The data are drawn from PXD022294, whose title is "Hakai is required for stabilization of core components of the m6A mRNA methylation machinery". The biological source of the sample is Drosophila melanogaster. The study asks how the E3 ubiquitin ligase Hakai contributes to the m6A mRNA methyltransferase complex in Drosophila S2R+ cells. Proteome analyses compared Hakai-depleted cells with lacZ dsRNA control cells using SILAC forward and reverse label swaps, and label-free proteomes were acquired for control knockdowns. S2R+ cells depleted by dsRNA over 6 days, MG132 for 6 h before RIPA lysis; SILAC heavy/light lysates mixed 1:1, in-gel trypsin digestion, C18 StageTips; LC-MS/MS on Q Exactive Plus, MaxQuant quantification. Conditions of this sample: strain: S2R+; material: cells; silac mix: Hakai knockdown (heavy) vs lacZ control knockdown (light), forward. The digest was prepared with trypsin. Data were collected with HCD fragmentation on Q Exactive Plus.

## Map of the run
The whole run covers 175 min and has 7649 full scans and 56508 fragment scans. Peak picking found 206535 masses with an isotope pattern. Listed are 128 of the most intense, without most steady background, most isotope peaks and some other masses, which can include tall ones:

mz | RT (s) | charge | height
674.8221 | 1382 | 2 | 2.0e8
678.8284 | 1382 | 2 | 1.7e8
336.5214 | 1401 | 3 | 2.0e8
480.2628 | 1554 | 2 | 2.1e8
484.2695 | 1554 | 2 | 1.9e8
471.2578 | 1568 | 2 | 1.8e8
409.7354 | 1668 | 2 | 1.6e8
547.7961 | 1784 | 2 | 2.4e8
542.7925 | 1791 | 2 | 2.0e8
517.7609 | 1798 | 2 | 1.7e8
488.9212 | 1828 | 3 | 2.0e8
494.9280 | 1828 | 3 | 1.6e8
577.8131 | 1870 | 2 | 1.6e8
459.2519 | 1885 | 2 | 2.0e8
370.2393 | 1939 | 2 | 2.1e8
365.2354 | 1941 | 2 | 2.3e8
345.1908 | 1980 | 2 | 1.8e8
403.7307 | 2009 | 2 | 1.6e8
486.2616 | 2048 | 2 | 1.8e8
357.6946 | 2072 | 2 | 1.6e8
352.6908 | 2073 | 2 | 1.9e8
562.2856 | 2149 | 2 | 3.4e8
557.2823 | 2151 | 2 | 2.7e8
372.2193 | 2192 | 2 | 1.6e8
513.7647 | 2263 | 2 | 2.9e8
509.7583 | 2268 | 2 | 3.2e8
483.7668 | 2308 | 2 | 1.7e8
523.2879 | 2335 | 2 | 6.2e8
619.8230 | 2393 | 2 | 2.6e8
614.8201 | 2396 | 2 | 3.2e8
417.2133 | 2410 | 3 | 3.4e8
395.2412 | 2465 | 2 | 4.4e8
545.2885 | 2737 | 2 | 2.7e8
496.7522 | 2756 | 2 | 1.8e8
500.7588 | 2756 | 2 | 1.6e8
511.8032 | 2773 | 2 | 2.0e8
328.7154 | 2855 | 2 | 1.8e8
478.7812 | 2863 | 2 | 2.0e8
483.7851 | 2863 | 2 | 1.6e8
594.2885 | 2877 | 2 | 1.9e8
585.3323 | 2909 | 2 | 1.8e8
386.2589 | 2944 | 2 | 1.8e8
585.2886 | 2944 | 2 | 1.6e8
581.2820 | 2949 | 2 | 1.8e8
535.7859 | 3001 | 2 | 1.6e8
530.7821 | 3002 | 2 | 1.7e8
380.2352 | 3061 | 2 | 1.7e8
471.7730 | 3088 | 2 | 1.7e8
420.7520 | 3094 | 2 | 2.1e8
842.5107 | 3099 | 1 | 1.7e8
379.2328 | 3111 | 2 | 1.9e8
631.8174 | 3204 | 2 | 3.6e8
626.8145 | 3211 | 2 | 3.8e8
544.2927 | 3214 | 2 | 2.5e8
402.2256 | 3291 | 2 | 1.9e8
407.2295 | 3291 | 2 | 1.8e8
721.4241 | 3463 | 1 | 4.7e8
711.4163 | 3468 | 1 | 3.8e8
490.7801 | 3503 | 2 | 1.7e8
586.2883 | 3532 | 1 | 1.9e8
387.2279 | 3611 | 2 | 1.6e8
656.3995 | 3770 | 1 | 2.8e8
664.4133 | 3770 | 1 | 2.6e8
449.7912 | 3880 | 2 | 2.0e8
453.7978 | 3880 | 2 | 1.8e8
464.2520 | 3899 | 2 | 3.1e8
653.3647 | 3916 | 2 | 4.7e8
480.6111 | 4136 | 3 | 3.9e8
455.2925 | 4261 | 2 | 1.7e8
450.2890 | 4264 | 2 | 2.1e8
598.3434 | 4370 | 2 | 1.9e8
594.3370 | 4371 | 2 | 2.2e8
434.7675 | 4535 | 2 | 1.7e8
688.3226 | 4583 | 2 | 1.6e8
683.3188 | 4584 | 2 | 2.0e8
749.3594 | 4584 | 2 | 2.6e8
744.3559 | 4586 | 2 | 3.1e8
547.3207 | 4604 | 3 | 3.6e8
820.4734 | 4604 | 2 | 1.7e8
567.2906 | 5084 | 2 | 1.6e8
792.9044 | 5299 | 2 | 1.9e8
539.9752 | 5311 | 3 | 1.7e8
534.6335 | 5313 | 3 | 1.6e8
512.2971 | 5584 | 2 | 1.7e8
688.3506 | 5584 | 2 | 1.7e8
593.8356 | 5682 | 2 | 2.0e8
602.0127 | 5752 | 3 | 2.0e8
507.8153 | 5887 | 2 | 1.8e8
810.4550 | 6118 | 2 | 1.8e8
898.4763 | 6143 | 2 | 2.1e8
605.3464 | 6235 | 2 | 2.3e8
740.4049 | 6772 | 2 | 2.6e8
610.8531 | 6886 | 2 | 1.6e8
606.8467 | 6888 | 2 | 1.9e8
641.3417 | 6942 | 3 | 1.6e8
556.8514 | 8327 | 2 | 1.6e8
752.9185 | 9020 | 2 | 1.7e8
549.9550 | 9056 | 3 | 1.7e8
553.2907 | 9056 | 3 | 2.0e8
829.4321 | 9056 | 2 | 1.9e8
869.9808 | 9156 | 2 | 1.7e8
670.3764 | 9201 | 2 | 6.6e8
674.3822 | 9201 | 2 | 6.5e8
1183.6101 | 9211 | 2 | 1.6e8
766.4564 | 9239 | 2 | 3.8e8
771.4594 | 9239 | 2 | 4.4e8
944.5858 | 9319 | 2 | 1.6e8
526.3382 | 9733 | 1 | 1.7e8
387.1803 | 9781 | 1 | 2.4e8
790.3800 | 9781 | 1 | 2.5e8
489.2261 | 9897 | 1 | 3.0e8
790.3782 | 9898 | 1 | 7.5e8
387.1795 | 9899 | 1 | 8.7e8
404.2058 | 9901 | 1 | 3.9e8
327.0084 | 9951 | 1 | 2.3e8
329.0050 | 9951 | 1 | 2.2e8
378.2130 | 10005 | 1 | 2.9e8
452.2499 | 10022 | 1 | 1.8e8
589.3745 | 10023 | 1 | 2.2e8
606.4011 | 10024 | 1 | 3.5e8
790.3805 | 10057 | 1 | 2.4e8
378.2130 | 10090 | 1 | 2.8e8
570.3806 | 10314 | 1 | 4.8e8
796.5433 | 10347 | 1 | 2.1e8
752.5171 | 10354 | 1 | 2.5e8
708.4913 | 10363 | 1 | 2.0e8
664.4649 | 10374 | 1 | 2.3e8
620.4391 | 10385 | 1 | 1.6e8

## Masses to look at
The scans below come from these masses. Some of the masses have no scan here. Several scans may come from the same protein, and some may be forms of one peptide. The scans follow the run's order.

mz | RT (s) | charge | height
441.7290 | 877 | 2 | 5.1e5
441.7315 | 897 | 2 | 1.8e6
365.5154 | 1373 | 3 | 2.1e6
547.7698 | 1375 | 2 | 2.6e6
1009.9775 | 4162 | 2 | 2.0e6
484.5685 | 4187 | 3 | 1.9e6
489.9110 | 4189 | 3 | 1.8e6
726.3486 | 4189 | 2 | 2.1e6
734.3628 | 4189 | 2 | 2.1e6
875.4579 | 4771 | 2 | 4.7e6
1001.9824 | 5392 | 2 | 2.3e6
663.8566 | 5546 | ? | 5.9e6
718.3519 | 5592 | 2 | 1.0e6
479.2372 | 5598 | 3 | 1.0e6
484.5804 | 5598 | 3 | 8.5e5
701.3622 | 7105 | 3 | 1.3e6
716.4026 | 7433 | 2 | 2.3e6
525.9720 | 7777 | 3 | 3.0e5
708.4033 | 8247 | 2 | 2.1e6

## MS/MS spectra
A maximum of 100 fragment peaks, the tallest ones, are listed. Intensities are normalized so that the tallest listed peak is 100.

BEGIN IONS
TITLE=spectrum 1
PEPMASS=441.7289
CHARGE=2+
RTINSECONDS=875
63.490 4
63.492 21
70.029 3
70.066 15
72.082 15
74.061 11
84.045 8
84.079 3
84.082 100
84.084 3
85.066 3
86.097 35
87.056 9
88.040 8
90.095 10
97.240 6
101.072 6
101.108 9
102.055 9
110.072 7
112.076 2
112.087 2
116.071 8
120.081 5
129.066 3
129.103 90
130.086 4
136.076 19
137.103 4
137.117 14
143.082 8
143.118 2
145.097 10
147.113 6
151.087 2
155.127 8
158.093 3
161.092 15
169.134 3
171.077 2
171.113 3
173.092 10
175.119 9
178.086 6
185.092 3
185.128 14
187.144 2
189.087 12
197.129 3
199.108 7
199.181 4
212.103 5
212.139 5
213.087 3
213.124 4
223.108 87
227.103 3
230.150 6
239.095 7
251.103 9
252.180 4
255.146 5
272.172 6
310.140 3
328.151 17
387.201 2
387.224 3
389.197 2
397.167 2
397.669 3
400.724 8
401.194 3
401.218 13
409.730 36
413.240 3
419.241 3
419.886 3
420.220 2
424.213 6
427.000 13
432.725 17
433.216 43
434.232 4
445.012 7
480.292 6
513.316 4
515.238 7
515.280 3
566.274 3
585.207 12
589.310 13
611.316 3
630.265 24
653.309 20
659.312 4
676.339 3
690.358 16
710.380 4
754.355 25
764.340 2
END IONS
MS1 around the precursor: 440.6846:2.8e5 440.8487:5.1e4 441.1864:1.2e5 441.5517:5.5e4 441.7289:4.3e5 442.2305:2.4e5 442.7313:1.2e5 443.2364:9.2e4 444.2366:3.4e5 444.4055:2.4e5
Possible peptides:
#1 KTSM(ox)FPR (high)
Peak annotations: 84.082 = immonium K-NH3; 433.216 = precursor-NH3++; 409.730 = precursor-CH4SO++; 754.355 = y6; 653.309 = y5; 432.725 = precursor-H2O++; 690.358 = y6-CH4SO; 70.066 = immonium P; 589.310 = y5-CH4SO; 74.061 = immonium T; 101.108 = a1; 175.119 = y1; 272.172 = y2; 230.150 = b2; 212.139 = b2-H2O; 255.146 = y2-NH3; 120.081 = immonium F; 213.124 = b2-NH3; 566.274 = y4; 419.241 = y3; 158.093 = y1-NH3; 112.087 = immonium R-NH3

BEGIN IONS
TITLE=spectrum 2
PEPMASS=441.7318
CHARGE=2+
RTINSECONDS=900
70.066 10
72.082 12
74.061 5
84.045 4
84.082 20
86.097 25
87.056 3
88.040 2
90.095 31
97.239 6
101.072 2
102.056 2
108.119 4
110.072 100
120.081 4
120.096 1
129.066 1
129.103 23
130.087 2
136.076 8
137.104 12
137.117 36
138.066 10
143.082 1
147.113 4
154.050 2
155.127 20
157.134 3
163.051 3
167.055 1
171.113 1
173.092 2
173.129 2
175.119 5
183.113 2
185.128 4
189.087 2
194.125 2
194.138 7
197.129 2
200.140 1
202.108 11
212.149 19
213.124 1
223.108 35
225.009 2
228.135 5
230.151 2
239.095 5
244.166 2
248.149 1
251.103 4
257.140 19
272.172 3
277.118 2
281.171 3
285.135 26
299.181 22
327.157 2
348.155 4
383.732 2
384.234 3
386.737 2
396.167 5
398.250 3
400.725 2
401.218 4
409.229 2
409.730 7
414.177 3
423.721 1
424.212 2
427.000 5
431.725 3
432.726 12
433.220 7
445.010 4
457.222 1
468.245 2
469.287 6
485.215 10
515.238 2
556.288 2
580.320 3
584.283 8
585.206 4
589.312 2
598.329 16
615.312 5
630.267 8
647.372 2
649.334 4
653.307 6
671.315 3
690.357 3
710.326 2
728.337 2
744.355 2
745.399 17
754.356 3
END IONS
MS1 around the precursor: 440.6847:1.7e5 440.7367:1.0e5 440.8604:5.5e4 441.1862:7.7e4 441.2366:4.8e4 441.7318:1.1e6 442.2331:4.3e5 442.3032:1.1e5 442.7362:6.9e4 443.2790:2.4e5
The same precursor as scan 1 and at about the same time. Shared peaks include that scan's b2, y1, y2, y5 and y6.
Possible peptides:
#1 KTSM(ox)FPR (fairly high)
Peak annotations: 84.082 = immonium K-NH3; 432.726 = precursor-H2O++; 70.066 = immonium P; 409.730 = precursor-CH4SO++; 433.220 = precursor-NH3++; 653.307 = y5; 175.119 = y1; 74.061 = immonium T; 120.081 = immonium F; 754.356 = y6; 690.357 = y6-CH4SO; 272.172 = y2; 589.312 = y5-CH4SO; 327.157 = y5++; 230.151 = b2; 213.124 = b2-NH3

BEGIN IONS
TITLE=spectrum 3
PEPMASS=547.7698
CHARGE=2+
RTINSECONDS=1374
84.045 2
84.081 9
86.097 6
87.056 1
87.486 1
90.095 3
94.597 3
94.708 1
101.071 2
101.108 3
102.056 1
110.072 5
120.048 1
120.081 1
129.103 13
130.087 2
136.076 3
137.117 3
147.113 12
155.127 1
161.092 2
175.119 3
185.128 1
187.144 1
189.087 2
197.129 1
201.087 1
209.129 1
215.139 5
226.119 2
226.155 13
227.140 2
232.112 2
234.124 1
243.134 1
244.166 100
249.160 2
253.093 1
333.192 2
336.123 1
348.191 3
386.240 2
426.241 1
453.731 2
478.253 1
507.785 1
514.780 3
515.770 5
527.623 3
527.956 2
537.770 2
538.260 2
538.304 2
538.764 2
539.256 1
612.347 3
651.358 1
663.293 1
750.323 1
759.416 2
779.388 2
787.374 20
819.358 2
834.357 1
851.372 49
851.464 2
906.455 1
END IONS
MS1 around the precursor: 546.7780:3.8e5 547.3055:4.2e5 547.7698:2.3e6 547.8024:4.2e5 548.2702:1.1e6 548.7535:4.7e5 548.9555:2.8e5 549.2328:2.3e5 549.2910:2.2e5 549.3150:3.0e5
Possible peptides:
#1 TSM(ox)FPRDPK (high)
Peak annotations: 244.166 = y2; 851.372 = b7; 787.374 = b7-CH4SO; 129.103 = y1-H2O; 226.155 = y2-H2O; 147.113 = y1; 84.081 = immonium K-NH3; 515.770 = precursor-CH4SO++; 612.347 = y5; 101.108 = immonium K; 538.764 = precursor-H2O++; 759.416 = y6; 130.087 = y1-NH3; 189.087 = b2; 227.140 = y2-NH3; 161.092 = a2; 453.731 = y7++; 539.256 = precursor-NH3++; 906.455 = y7; 336.123 = b3; 120.081 = immonium F

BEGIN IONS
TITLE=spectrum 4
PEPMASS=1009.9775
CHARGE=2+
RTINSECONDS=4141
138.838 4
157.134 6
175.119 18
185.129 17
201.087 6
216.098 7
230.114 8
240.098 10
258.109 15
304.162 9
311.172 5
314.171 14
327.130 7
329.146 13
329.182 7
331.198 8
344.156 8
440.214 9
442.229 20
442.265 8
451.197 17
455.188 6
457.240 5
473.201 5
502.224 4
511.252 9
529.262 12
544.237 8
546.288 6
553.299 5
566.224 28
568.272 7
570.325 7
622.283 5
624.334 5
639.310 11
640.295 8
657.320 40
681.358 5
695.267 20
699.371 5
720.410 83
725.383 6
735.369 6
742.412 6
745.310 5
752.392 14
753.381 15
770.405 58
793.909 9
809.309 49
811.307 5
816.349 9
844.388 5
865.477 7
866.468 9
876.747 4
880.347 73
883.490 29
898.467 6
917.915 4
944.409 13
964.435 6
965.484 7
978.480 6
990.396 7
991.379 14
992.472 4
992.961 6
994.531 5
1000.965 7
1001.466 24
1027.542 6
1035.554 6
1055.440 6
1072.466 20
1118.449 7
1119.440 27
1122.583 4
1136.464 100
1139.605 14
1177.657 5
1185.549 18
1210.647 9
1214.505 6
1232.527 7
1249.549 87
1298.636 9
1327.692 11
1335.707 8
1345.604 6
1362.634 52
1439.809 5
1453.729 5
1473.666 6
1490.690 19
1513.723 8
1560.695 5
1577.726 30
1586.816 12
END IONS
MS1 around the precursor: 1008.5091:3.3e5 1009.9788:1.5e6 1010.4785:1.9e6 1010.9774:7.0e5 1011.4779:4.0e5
Possible peptides:
#1 IAEQSQLLQQANEDM(ox)ER (high)
Peak annotations: 1136.464 = y9; 1249.549 = y10; 880.347 = y7; 770.405 = b7; 1362.634 = y11; 809.309 = y6; 657.320 = b6; 1577.726 = y13; 883.490 = b8; 566.224 = y4; 1119.440 = y9-NH3; 1001.466 = precursor-NH3++; 695.267 = y5; 1072.466 = y9-CH4SO; 442.229 = b4; 1490.690 = y12; 175.119 = y1; 1185.549 = y10-CH4SO; 185.129 = b2; 451.197 = y3; 258.109 = internal EQ; 753.381 = b7-NH3; 752.392 = b7-H2O; 314.171 = b3; 1139.605 = b10; 991.379 = y8-NH3; 329.146 = internal AEQ; 944.409 = y8-CH4SO; 529.262 = b5; 639.310 = b6-H2O; 240.098 = internal EQ-H2O; 1210.647 = b11; 511.252 = b5-H2O; 816.349 = y7-CH4SO; 1298.636 = y11-CH4SO; 866.468 = b8-NH3; 304.162 = y2; 640.295 = b6-NH3; 1513.723 = y13-CH4SO; 230.114 = internal EQ-CO; 442.265 = internal SQLL; 344.156 = internal QSQ; 1118.449 = y9-H2O; 216.098 = internal QS; 1000.965 = precursor-H2O++; 329.182 = internal SQL; 990.396 = y8-H2O; 865.477 = b8-H2O; 1232.527 = y10-NH3; 1473.666 = y12-NH3; 201.087 = internal AE; 157.134 = a2; 742.412 = a7; 1345.604 = y11-NH3; 745.310 = y6-CH4SO; 311.172 = internal SQL-H2O; 457.240 = internal QSQL; 844.388 = y14-H2O++; 473.201 = internal EQSQ; 1453.729 = b13; 1560.695 = y13-NH3; 917.915 = y15++; 502.224 = y4-CH4SO; 1122.583 = b10-NH3

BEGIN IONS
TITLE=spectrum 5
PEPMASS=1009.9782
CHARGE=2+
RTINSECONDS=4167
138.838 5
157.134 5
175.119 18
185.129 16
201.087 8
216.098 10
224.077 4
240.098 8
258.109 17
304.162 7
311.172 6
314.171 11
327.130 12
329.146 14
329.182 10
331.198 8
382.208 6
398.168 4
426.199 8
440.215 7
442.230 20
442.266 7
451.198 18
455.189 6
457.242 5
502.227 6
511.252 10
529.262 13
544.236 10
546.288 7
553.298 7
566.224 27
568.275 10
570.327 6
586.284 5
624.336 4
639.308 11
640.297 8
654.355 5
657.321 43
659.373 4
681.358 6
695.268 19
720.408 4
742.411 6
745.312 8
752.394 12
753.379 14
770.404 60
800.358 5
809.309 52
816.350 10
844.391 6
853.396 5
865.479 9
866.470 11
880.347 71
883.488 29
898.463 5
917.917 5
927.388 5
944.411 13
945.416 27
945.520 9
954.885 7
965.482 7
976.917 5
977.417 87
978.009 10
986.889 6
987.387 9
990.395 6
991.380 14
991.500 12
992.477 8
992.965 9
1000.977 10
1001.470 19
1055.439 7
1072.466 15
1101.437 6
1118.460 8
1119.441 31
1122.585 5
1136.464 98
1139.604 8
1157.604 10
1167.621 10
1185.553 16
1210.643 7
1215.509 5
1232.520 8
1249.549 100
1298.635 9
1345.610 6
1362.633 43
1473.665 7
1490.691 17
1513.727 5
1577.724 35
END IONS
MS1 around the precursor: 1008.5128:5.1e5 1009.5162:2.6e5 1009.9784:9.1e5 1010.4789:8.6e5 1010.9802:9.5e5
Same precursor as scan 4 and at about the same time. Recurring here: scan 4's y6, y7, y9, y10, y11, y12, y13 and y15++.
Possible peptides:
#1 IAEQSQLLQQANEDM(ox)ER (high)
Peak annotations: 1249.549 = y10; 1136.464 = y9; 880.347 = y7; 770.404 = b7; 809.309 = y6; 657.321 = b6; 1362.633 = y11; 1577.724 = y13; 1119.441 = y9-NH3; 883.488 = b8; 566.224 = y4; 442.230 = b4; 695.268 = y5; 1001.470 = precursor-NH3++; 175.119 = y1; 451.198 = y3; 1490.691 = y12; 258.109 = internal EQ; 185.129 = b2; 1185.553 = y10-CH4SO; 1072.466 = y9-CH4SO; 329.146 = internal AEQ; 991.380 = y8-NH3; 753.379 = b7-NH3; 944.411 = y8-CH4SO; 529.262 = b5; 752.394 = b7-H2O; 314.171 = b3; 866.470 = b8-NH3; 639.308 = b6-H2O; 511.252 = b5-H2O; 216.098 = internal QS; 1000.977 = precursor-H2O++; 816.350 = y7-CH4SO; 329.182 = internal SQL; 865.479 = b8-H2O; 1298.635 = y11-CH4SO; 1118.460 = y9-H2O; 1139.604 = b10; 640.297 = b6-NH3; 1232.520 = y10-NH3; 240.098 = internal EQ-H2O; 745.312 = y6-CH4SO; 201.087 = internal AE; 442.266 = internal SQLL; 1210.643 = b11; 304.162 = y2; 1473.665 = y12-NH3; 311.172 = internal SQL-H2O; 844.391 = y14-H2O++; 502.227 = y4-CH4SO; 1345.610 = y11-NH3; 990.395 = y8-H2O; 742.411 = a7; 917.917 = y15++; 157.134 = a2; 853.396 = y14++; 1122.585 = b10-NH3; 457.242 = internal QSQL; 1513.727 = y13-CH4SO

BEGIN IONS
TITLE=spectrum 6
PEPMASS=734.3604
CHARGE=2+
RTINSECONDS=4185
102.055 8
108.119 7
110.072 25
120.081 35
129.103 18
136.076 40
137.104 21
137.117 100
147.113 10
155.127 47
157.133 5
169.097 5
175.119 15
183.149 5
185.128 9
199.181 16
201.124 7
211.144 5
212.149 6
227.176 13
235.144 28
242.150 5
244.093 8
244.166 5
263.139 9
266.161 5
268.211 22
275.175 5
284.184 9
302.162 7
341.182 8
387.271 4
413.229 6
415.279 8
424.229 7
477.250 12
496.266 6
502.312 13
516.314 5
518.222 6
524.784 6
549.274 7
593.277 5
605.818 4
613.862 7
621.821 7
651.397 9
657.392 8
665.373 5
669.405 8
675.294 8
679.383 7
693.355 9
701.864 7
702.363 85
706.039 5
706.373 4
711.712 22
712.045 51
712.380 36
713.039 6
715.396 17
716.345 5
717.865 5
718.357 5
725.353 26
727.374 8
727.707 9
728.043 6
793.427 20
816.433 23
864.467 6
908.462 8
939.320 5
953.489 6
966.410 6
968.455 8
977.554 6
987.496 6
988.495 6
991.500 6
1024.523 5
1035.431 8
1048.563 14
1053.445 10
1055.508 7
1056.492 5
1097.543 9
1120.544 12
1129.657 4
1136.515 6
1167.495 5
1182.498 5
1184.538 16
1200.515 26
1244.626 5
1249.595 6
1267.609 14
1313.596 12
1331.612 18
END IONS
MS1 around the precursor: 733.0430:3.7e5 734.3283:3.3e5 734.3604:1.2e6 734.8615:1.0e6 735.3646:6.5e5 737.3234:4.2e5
Possible peptides:
#1 K(+8)FEM(ox)DQYSFIK(+8) (high)
Peak annotations: 137.117 = y1-H2O; 702.363 = precursor-CH4SO++; 155.127 = y1; 136.076 = immonium Y; 120.081 = immonium F; 1200.515 = b9; 725.353 = precursor-H2O++; 268.211 = y2; 793.427 = y6; 1331.612 = y10; 1184.538 = y9; 1267.609 = y10-CH4SO; 502.312 = y4; 1120.544 = y9-CH4SO; 1313.596 = b10; 1053.445 = b8; 284.184 = b2; 908.462 = y7; 102.055 = immonium E; 415.279 = y3; 675.294 = b5; 1035.431 = b8-H2O; 1055.508 = y8; 991.500 = y8-CH4SO; 1249.595 = b10-CH4SO; 966.410 = b7; 413.229 = b3; 1136.515 = b9-CH4SO; 518.222 = b8-H2O++; 496.266 = b4-CH4SO; 665.373 = y5; 1182.498 = b9-H2O

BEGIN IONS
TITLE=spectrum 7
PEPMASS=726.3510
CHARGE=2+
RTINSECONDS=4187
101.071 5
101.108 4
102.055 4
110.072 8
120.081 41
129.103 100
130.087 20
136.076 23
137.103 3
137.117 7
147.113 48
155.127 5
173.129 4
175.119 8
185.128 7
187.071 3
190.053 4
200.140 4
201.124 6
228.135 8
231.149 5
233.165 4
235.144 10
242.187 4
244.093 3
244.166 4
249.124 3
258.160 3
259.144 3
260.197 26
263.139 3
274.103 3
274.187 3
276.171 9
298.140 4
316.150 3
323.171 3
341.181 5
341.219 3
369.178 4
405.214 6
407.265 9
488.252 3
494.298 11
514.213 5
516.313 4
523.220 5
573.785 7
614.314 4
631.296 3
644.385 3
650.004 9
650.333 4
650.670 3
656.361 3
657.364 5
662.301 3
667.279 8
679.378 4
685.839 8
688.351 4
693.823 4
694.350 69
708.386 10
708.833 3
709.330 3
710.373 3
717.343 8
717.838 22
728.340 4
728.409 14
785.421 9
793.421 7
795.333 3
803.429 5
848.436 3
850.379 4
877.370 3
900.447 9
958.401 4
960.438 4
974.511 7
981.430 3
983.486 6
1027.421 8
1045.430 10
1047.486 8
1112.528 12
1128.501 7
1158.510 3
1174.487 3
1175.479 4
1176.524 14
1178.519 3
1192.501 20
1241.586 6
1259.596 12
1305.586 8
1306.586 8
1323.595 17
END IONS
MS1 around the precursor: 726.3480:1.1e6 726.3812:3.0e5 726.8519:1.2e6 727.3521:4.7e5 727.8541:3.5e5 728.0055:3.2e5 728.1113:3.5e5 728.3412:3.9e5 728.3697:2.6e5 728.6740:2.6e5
Possible peptides:
#1 KFEM(ox)DQYSFIK (high)
Peak annotations: 129.103 = y1-H2O; 694.350 = precursor-CH4SO++; 147.113 = y1; 120.081 = immonium F; 260.197 = y2; 136.076 = immonium Y; 717.838 = precursor-NH3++; 130.087 = y1-NH3; 1192.501 = b9; 1323.595 = y10; 1176.524 = y9; 1259.596 = y10-CH4SO; 1112.528 = y9-CH4SO; 494.298 = y4; 1045.430 = b8; 785.421 = y6; 407.265 = y3; 276.171 = b2; 900.447 = y7; 1047.486 = y8; 1306.586 = b10 isotope; 717.343 = precursor-H2O++; 1027.421 = b8-H2O; 1305.586 = b10; 667.279 = b5; 1128.501 = b9-CH4SO; 983.486 = y8-CH4SO; 405.214 = b3; 1241.586 = b10-CH4SO; 523.220 = b8++; 101.071 = immonium Q; 514.213 = b8-H2O++; 657.364 = y5; 101.108 = a1; 102.055 = immonium E; 958.401 = b7; 1175.479 = b9-NH3; 242.187 = y2-H2O; 1174.487 = b9-H2O; 244.093 = internal DQ; 488.252 = b4-CH4SO; 795.333 = b6; 662.301 = y10++; 1158.510 = y9-H2O; 258.160 = b2-H2O; 259.144 = b2-NH3; 981.430 = b8-CH4SO

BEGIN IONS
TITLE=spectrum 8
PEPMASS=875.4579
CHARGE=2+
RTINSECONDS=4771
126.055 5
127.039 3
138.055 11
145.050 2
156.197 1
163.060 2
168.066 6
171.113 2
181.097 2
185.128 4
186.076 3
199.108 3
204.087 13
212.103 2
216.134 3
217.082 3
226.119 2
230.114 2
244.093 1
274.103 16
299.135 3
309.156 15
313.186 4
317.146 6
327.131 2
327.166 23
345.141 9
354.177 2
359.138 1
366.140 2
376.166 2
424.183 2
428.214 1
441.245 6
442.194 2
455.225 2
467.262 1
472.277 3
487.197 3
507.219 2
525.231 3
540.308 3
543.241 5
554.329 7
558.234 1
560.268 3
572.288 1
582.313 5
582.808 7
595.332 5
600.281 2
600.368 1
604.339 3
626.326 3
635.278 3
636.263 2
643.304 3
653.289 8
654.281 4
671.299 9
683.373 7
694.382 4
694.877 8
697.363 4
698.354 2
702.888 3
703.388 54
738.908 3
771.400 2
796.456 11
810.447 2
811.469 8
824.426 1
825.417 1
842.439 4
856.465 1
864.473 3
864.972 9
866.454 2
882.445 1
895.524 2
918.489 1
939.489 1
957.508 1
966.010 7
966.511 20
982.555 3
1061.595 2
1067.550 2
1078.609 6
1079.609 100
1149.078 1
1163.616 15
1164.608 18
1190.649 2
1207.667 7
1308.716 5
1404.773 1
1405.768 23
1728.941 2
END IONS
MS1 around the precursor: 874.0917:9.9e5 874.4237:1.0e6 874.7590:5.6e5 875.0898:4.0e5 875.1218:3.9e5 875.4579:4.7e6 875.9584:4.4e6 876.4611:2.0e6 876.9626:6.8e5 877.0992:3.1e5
Possible peptides:
#1 TDGAPTQPSVLELQQR(+10) (high)
Peak annotations: 1079.609 = y9; 703.388 = y12++; 1405.768 = y12; 327.166 = internal PTQ; 274.103 = b3; 309.156 = internal PTQ-H2O; 796.456 = y6; 671.299 = b7; 345.141 = b4; 653.289 = b7-H2O; 694.877 = y12-NH3++; 1207.667 = y10; 554.329 = y4; 683.373 = y5; 317.146 = a4; 441.245 = y3; 543.241 = b6; 1308.716 = y11; 595.332 = y10-H2O++; 185.128 = y1; 694.382 = y12-H2O++; 313.186 = y2; 982.555 = y8; 217.082 = b2; 643.304 = a7; 199.108 = internal PT; 540.308 = y9++; 738.908 = y13++; 525.231 = b6-H2O; 604.339 = y10++; 181.097 = internal PT-H2O; 327.131 = b4-H2O; 895.524 = y7; 171.113 = internal PT-CO; 866.454 = precursor-H2O++; 212.103 = internal TQ-H2O; 1190.649 = y10-NH3; 230.114 = internal TQ; 226.119 = internal QP; 1061.595 = y9-H2O; 442.194 = b5; 424.183 = b5-H2O; 244.093 = internal DGA

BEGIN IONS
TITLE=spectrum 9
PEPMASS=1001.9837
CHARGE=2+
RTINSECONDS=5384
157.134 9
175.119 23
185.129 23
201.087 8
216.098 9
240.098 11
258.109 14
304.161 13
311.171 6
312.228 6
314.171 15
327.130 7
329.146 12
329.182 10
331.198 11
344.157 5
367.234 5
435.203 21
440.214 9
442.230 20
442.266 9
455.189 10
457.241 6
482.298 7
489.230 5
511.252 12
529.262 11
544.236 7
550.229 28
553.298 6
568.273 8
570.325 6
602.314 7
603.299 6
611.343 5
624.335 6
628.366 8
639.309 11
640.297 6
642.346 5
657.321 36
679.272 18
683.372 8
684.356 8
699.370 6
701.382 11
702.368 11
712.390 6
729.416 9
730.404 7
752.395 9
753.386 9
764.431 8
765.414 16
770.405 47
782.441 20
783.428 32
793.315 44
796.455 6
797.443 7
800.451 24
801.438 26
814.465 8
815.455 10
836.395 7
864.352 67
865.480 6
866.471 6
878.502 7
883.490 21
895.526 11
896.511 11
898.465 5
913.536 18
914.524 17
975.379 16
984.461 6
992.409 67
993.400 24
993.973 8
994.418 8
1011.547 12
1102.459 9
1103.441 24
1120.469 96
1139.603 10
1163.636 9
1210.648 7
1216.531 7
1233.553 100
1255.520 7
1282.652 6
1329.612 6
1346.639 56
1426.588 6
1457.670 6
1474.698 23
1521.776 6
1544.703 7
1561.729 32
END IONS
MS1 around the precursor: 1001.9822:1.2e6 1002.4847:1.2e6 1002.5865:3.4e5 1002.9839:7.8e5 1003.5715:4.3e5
Compared with scan 4, the neutral mass is about 15.99 Da lighter. The peaks in common include that scan's b5, b6, b7, b8, b10, b11, y1 and y2. Moved by the same mass: scan 4's y3 to 435.203, y4 to 550.229, y5 to 679.272, y6 to 793.315, y7 to 864.352.
Possible peptides:
#1 IAEQSQLLQQANEDMER (high)
Peak annotations: 1233.553 = y10; 1120.469 = y9; 992.409 = y8; 864.352 = y7; 1346.639 = y11; 770.405 = b7; 793.315 = y6; 657.321 = b6; 1561.729 = y13; 550.229 = y4; 1103.441 = y9-NH3; 185.129 = b2; 1474.698 = y12; 175.119 = y1; 435.203 = y3; 883.490 = b8; 442.230 = b4; 679.272 = y5; 975.379 = y8-NH3; 314.171 = b3; 258.109 = internal EQ; 304.161 = y2; 1011.547 = b9; 511.252 = b5-H2O; 329.146 = internal AEQ; 639.309 = b6-H2O; 240.098 = internal EQ-H2O; 529.262 = b5; 329.182 = internal SQL; 1139.603 = b10; 442.266 = internal SQLL; 752.395 = b7-H2O; 157.134 = a2; 216.098 = internal QS; 1102.459 = y9-H2O; 201.087 = internal AE; 836.395 = y14-H2O++; 1216.531 = y10-NH3; 1210.648 = b11; 1544.703 = y13-NH3; 1457.670 = y12-NH3; 311.171 = internal SQL-H2O; 640.297 = b6-NH3; 457.241 = internal QSQL; 865.480 = b8-H2O; 1329.612 = y11-NH3; 344.157 = internal QSQ

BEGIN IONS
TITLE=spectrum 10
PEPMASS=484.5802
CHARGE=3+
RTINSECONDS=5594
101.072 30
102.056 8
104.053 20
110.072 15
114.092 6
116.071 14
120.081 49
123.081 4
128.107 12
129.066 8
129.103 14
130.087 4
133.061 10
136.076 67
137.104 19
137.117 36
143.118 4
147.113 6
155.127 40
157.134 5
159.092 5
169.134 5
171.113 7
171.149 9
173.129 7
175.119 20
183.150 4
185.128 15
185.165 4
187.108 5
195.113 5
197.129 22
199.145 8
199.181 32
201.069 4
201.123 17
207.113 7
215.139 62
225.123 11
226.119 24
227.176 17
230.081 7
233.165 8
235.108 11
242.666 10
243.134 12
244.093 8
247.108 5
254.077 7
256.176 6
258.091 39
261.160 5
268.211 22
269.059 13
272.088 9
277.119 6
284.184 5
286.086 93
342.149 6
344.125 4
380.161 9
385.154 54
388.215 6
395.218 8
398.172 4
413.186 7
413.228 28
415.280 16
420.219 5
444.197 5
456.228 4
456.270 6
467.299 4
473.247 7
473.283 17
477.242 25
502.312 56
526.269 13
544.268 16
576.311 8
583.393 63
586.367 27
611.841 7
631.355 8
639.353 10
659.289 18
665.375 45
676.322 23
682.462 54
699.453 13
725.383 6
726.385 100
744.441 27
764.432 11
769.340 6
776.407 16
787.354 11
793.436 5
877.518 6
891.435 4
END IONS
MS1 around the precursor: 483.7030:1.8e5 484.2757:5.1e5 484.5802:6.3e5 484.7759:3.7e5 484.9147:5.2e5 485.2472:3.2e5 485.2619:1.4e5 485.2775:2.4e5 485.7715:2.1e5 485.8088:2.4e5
Relative to scan 6, the neutral mass is about 15.99 Da lighter. Recurring here: that scan's b2, b3, y1, y2, y3, y4, y5 and y6.
Possible peptides:
#1 K(+8)FEMDQYSFIK(+8) (high)
Peak annotations: 136.076 = immonium Y; 502.312 = y4; 120.081 = immonium F; 665.375 = y5; 155.127 = y1; 137.117 = y1-H2O; 101.072 = immonium Q; 413.228 = b3; 268.211 = y2; 104.053 = immonium M; 659.289 = b5; 415.280 = y3; 544.268 = b4; 776.407 = y6-NH3; 787.354 = b6; 380.161 = internal YSF-H2O; 102.056 = immonium E; 395.218 = b3-H2O; 388.215 = y6-H2O++; 769.340 = b6-H2O; 284.184 = b2; 793.436 = y6; 891.435 = y7-NH3; 398.172 = internal YSF

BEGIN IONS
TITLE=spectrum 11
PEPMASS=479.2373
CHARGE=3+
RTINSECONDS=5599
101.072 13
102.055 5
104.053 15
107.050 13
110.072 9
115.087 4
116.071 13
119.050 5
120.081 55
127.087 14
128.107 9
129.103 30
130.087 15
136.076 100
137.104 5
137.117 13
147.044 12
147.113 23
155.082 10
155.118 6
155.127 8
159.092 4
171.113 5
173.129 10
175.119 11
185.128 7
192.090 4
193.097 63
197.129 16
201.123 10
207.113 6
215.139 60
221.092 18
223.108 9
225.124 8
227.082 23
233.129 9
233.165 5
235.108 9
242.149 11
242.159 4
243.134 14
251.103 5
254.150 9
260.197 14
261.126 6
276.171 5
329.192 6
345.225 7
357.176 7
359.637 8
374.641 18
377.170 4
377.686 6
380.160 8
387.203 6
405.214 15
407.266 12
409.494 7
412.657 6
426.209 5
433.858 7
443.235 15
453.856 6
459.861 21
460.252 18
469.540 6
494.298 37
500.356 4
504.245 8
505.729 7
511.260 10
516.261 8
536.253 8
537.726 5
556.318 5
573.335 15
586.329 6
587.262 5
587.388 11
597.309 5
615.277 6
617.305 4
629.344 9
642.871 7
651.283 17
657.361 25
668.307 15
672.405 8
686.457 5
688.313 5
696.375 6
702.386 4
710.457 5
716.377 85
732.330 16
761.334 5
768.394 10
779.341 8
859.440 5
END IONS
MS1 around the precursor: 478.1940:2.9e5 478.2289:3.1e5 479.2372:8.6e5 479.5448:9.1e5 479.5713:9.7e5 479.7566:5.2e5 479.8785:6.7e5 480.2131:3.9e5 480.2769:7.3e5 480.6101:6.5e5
Compared with scan 7, the neutral mass is about 16.00 Da lighter. Recurring here: scan 7's b2, b3, y1, y2, y3, y4 and y5. Moved by the same mass: that scan's b5 to 651.283, b6 to 779.341.
Possible peptides:
#1 KFEMDQYSFIK (high)
Peak annotations: 136.076 = immonium Y; 120.081 = immonium F; 494.298 = y4; 129.103 = y1-H2O; 657.361 = y5; 147.113 = y1; 651.283 = b5; 130.087 = y1-NH3; 405.214 = b3; 104.053 = immonium M; 260.197 = y2; 101.072 = immonium Q; 407.266 = y3; 768.394 = y6-NH3; 779.341 = b6; 536.253 = b4; 387.203 = b3-H2O; 276.171 = b2; 102.055 = immonium E; 761.334 = b6-H2O

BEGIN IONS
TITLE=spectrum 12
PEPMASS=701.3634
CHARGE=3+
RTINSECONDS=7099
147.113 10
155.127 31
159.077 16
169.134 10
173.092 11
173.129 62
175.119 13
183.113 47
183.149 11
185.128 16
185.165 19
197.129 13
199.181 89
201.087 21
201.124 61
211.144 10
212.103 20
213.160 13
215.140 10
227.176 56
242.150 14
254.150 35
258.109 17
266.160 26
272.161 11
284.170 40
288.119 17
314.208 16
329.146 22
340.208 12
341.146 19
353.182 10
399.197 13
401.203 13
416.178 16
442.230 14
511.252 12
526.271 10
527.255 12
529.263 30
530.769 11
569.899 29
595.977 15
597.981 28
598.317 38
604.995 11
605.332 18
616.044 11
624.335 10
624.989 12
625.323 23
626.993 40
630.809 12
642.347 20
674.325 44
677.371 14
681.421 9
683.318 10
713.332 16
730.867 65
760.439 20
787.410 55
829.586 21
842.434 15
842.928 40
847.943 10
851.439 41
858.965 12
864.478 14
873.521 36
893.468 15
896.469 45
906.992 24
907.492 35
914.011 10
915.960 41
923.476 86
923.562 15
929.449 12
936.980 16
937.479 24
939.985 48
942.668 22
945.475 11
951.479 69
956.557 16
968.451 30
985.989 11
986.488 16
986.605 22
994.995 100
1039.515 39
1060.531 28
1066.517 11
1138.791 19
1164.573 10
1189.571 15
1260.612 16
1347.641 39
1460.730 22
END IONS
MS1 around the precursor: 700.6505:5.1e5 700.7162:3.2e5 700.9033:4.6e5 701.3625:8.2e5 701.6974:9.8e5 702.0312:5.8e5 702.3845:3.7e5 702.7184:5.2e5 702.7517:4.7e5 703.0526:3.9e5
Possible peptides:
#1 ISAEQLLSAEHPLWQDEK(+8) (high)
Peak annotations: 994.995 = y17++; 199.181 = internal LL-CO; 923.476 = y7; 951.479 = y16++; 730.867 = y12++; 173.129 = a2; 201.124 = b2; 227.176 = internal LL; 787.410 = y13++; 183.113 = b2-H2O; 896.469 = b9-NH3; 674.325 = y11++; 851.439 = y14++; 915.960 = y15++; 284.170 = y2; 842.928 = y14-NH3++; 1347.641 = y11; 254.150 = b3-H2O; 155.127 = y1; 529.263 = b5; 1060.531 = y8; 266.160 = y2-H2O; 625.323 = b6-NH3; 1460.730 = y12; 329.146 = internal AEQ; 201.087 = internal AE; 642.347 = b6; 288.119 = internal SAE; 258.109 = internal EQ; 986.488 = y17-NH3++; 713.332 = y5; 159.077 = internal SA; 416.178 = internal SAEQ; 314.208 = internal LLS; 1260.612 = y10; 1189.571 = y9; 842.434 = y14-H2O++; 242.150 = internal QL; 442.230 = internal AEQL; 399.197 = y3; 401.203 = b4; 511.252 = b5-H2O; 527.255 = y4; 630.809 = y10++; 985.989 = y17-H2O++; 272.161 = b3; 173.092 = internal AE-CO; 183.149 = internal PL-CO; 530.769 = y8++; 624.335 = b6-H2O; 211.144 = internal PL

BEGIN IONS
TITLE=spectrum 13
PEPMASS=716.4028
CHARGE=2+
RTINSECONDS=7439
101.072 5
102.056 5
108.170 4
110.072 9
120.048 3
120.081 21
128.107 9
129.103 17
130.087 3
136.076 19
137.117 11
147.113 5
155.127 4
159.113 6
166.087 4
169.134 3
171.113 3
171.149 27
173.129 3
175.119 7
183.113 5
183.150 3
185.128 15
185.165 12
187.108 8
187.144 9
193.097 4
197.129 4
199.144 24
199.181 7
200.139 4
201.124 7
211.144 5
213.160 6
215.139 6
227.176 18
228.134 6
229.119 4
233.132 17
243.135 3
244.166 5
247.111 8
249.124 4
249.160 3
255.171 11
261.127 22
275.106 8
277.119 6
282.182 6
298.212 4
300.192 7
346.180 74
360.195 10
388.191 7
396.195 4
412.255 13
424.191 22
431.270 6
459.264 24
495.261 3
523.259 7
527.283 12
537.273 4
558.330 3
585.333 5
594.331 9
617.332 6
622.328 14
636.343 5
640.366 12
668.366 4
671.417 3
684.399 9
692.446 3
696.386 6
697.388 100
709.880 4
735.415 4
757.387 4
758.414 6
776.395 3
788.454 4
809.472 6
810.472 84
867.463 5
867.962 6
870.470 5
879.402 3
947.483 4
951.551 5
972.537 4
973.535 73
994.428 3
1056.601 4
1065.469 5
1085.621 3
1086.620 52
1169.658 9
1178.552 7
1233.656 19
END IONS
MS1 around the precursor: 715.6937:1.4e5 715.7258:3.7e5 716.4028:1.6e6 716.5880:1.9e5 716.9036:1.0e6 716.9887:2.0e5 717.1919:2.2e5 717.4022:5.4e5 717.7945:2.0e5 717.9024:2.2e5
Possible peptides:
#1 VVM(ox)LYLGLDNIR(+10) (high)
Peak annotations: 697.388 = y6; 810.472 = y7; 346.180 = b3; 973.535 = y8; 1086.620 = y9; 171.149 = a2; 199.144 = b2; 459.264 = b4; 424.191 = internal M(ox)LY; 261.127 = internal M(ox)L; 136.076 = immonium Y; 1233.656 = y10; 233.132 = internal M(ox)L-CO; 185.128 = y1; 622.328 = b5; 412.255 = y3; 640.366 = y5; 527.283 = y4; 360.195 = internal VM(ox)L; 684.399 = precursor-CH4SO++; 1169.658 = y10-CH4SO; 594.331 = a5; 247.111 = internal VM(ox); 523.259 = internal VM(ox)LY; 201.124 = internal LD-CO; 617.332 = y10++; 282.182 = b3-CH4SO; 431.270 = a4; 228.134 = internal NI; 585.333 = y10-CH4SO++; 200.139 = internal NI-CO; 298.212 = y2; 735.415 = b6; 229.119 = internal LD; 537.273 = internal M(ox)LYL; 558.330 = b5-CH4SO; 671.417 = b6-CH4SO; 171.113 = internal LG

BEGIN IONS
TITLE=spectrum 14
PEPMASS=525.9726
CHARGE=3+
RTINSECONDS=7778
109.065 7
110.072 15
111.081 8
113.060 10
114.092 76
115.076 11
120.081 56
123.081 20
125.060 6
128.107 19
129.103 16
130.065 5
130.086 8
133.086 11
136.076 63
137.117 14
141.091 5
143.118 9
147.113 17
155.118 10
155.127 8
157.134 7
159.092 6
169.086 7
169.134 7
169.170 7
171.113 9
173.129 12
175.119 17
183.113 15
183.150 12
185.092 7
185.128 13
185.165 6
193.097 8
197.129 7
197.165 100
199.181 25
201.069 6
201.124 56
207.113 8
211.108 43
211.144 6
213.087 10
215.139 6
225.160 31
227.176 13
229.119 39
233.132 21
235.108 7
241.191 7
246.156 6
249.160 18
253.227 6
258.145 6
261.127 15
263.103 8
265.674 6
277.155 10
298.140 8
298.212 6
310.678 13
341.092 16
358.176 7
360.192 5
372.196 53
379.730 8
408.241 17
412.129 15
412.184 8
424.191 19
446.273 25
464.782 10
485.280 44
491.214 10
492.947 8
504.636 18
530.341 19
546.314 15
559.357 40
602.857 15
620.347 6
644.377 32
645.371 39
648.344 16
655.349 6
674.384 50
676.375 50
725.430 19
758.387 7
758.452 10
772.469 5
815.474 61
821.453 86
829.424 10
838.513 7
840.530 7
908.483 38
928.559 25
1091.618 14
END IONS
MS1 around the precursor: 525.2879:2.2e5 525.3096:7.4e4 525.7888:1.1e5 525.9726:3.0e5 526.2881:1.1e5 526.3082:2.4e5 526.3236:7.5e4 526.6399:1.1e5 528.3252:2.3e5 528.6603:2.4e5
Possible peptides:
#1 (+26)-VVM(ox)LYLGLDNIRK (fairly high)
Peak annotations: 197.165 = a2; 136.076 = immonium Y; 815.474 = y7; 372.196 = b3; 676.375 = y11++; 485.280 = b4; 645.371 = y5; 644.377 = y11-CH4SO++; 225.160 = b2; 928.559 = y8; 530.341 = y4; 424.191 = internal M(ox)LY; 504.636 = precursor-CH4SO+++; 408.241 = y7++; 147.113 = y1; 648.344 = b5; 129.103 = y1-H2O; 546.314 = y9++; 602.857 = y10++; 1091.618 = y9; 464.782 = y8++; 758.452 = y6; 130.086 = y1-NH3; 379.730 = y6++; 265.674 = y4++; 620.347 = a5

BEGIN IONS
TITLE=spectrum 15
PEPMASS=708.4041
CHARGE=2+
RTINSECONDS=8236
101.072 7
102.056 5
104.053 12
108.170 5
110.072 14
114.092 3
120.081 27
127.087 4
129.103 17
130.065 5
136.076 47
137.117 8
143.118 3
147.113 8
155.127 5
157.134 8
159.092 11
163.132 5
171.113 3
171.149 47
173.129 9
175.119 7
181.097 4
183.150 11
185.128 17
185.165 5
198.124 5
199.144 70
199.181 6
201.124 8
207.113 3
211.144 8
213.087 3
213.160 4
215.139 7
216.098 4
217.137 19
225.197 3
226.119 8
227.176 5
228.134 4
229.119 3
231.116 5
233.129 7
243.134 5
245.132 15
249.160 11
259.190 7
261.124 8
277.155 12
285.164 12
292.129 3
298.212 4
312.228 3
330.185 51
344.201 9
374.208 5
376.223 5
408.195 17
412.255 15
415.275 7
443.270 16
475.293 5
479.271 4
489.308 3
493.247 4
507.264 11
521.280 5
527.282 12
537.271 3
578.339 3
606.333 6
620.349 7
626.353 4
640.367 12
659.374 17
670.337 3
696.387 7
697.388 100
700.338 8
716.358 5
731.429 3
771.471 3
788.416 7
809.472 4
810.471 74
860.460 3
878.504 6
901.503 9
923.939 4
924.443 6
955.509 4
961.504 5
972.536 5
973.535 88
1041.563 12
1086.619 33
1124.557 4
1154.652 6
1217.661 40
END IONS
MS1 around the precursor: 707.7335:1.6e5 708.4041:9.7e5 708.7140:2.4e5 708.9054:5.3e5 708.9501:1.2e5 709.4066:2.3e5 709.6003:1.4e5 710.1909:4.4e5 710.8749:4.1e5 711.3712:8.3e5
Against scan 13, this peptide measures about 16.00 Da lighter. Recurring here: that scan's y2, y3, y4, y5, y6, y7, y8 and y9. Shifted by that mass: that scan's b3 to 330.185, b4 to 443.270, b5 to 606.333, y10 to 1217.661.
Possible peptides:
#1 VVMLYLGLDNIR(+10) (high)
Peak annotations: 697.388 = y6; 973.535 = y8; 810.471 = y7; 199.144 = b2; 330.185 = b3; 136.076 = immonium Y; 171.149 = a2; 1217.661 = y10; 1086.619 = y9; 217.137 = internal ML-CO; 185.128 = y1; 408.195 = internal MLY; 443.270 = b4; 245.132 = internal ML; 412.255 = y3; 527.282 = y4; 640.367 = y5; 277.155 = internal LY; 104.053 = immonium M; 249.160 = internal LY-CO; 507.264 = internal VMLY; 344.201 = internal VML; 201.124 = internal LD-CO; 415.275 = a4; 606.333 = b5; 521.280 = internal MLYL; 231.116 = internal VM; 228.134 = internal NI; 298.212 = y2; 171.113 = internal LG; 143.118 = internal LG-CO; 578.339 = a5; 229.119 = internal LD

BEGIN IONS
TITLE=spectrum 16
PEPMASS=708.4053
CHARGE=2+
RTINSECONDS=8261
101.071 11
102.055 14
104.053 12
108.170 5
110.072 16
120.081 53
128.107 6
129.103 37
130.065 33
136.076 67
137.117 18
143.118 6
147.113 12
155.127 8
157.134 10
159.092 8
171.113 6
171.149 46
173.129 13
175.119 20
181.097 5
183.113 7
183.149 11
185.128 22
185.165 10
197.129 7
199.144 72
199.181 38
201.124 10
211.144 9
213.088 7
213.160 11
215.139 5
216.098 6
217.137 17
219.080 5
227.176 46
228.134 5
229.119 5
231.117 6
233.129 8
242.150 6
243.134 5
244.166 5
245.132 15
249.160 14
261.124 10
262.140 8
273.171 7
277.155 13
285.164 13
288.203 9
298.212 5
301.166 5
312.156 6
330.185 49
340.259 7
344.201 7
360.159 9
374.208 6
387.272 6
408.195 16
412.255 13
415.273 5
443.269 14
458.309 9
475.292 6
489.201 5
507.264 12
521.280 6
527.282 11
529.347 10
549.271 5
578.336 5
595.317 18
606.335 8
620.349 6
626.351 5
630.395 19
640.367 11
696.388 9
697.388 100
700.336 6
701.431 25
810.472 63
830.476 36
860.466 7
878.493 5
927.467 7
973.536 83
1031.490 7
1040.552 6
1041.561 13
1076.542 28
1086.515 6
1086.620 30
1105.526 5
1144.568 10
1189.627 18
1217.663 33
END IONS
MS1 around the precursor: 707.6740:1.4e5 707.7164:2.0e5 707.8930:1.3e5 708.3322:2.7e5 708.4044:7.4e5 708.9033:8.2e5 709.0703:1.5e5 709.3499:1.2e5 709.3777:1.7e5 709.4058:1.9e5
Same precursor as scan 15 and at about the same time. Shared peaks include that scan's y3, y4, y5, y6, y7, y8, y9 and y10.
Possible peptides:
#1 VVMLYLGLDNIR(+10) (high)
Peak annotations: 697.388 = y6; 973.536 = y8; 199.144 = b2; 136.076 = immonium Y; 810.472 = y7; 330.185 = b3; 171.149 = a2; 1217.663 = y10; 1086.620 = y9; 185.128 = y1; 408.195 = internal MLY; 443.269 = b4; 412.255 = y3; 507.264 = internal VMLY; 104.053 = immonium M; 527.282 = y4; 640.367 = y5; 606.335 = b5; 344.201 = internal VML; 521.280 = internal MLYL; 415.273 = a4; 578.336 = a5; 298.212 = y2

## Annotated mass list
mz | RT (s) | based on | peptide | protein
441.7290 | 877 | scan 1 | KTSM(ox)FPR | AspRS
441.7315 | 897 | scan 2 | KTSM(ox)FPR | AspRS
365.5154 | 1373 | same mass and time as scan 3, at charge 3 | TSM(ox)FPRDPK | AspRS
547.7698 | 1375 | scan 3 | TSM(ox)FPRDPK | AspRS
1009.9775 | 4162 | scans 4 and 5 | IAEQSQLLQQANEDM(ox)ER | Art3
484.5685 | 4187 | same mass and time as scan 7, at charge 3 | KFEM(ox)DQYSFIK | Art3
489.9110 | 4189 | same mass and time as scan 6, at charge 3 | K(+8)FEM(ox)DQYSFIK(+8) | Art3
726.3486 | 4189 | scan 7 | KFEM(ox)DQYSFIK | Art3
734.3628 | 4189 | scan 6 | K(+8)FEM(ox)DQYSFIK(+8) | Art3
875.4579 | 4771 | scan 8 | TDGAPTQPSVLELQQR(+10) | Art3
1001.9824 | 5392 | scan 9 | IAEQSQLLQQANEDMER | Art3
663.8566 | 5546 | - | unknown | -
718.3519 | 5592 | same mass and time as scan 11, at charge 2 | KFEMDQYSFIK | Art3
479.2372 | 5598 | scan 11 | KFEMDQYSFIK | Art3
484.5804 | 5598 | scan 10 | K(+8)FEMDQYSFIK(+8) | Art3
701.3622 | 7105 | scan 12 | ISAEQLLSAEHPLWQDEK(+8) | Art3
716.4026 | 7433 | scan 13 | VVM(ox)LYLGLDNIR(+10) | AspRS
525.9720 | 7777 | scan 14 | (+26)-VVM(ox)LYLGLDNIRK | AspRS
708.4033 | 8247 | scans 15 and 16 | VVMLYLGLDNIR(+10) | AspRS

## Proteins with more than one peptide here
- Scans 1, 2, 3, 13, 14, 15 and 16: 4 peptides of Aspartate--tRNA ligase, cytoplasmic (AspRS, Q7K0E6). These scans cover residues 506-527 of its 531 residues.
- Scans 4, 5, 6, 7, 8, 9, 10, 11 and 12: 4 peptides of type I protein arginine methyltransferase (Art3, Q9VFB3). These scans cover residues 83-93, 103-120 and 140-172 of its 516 residues.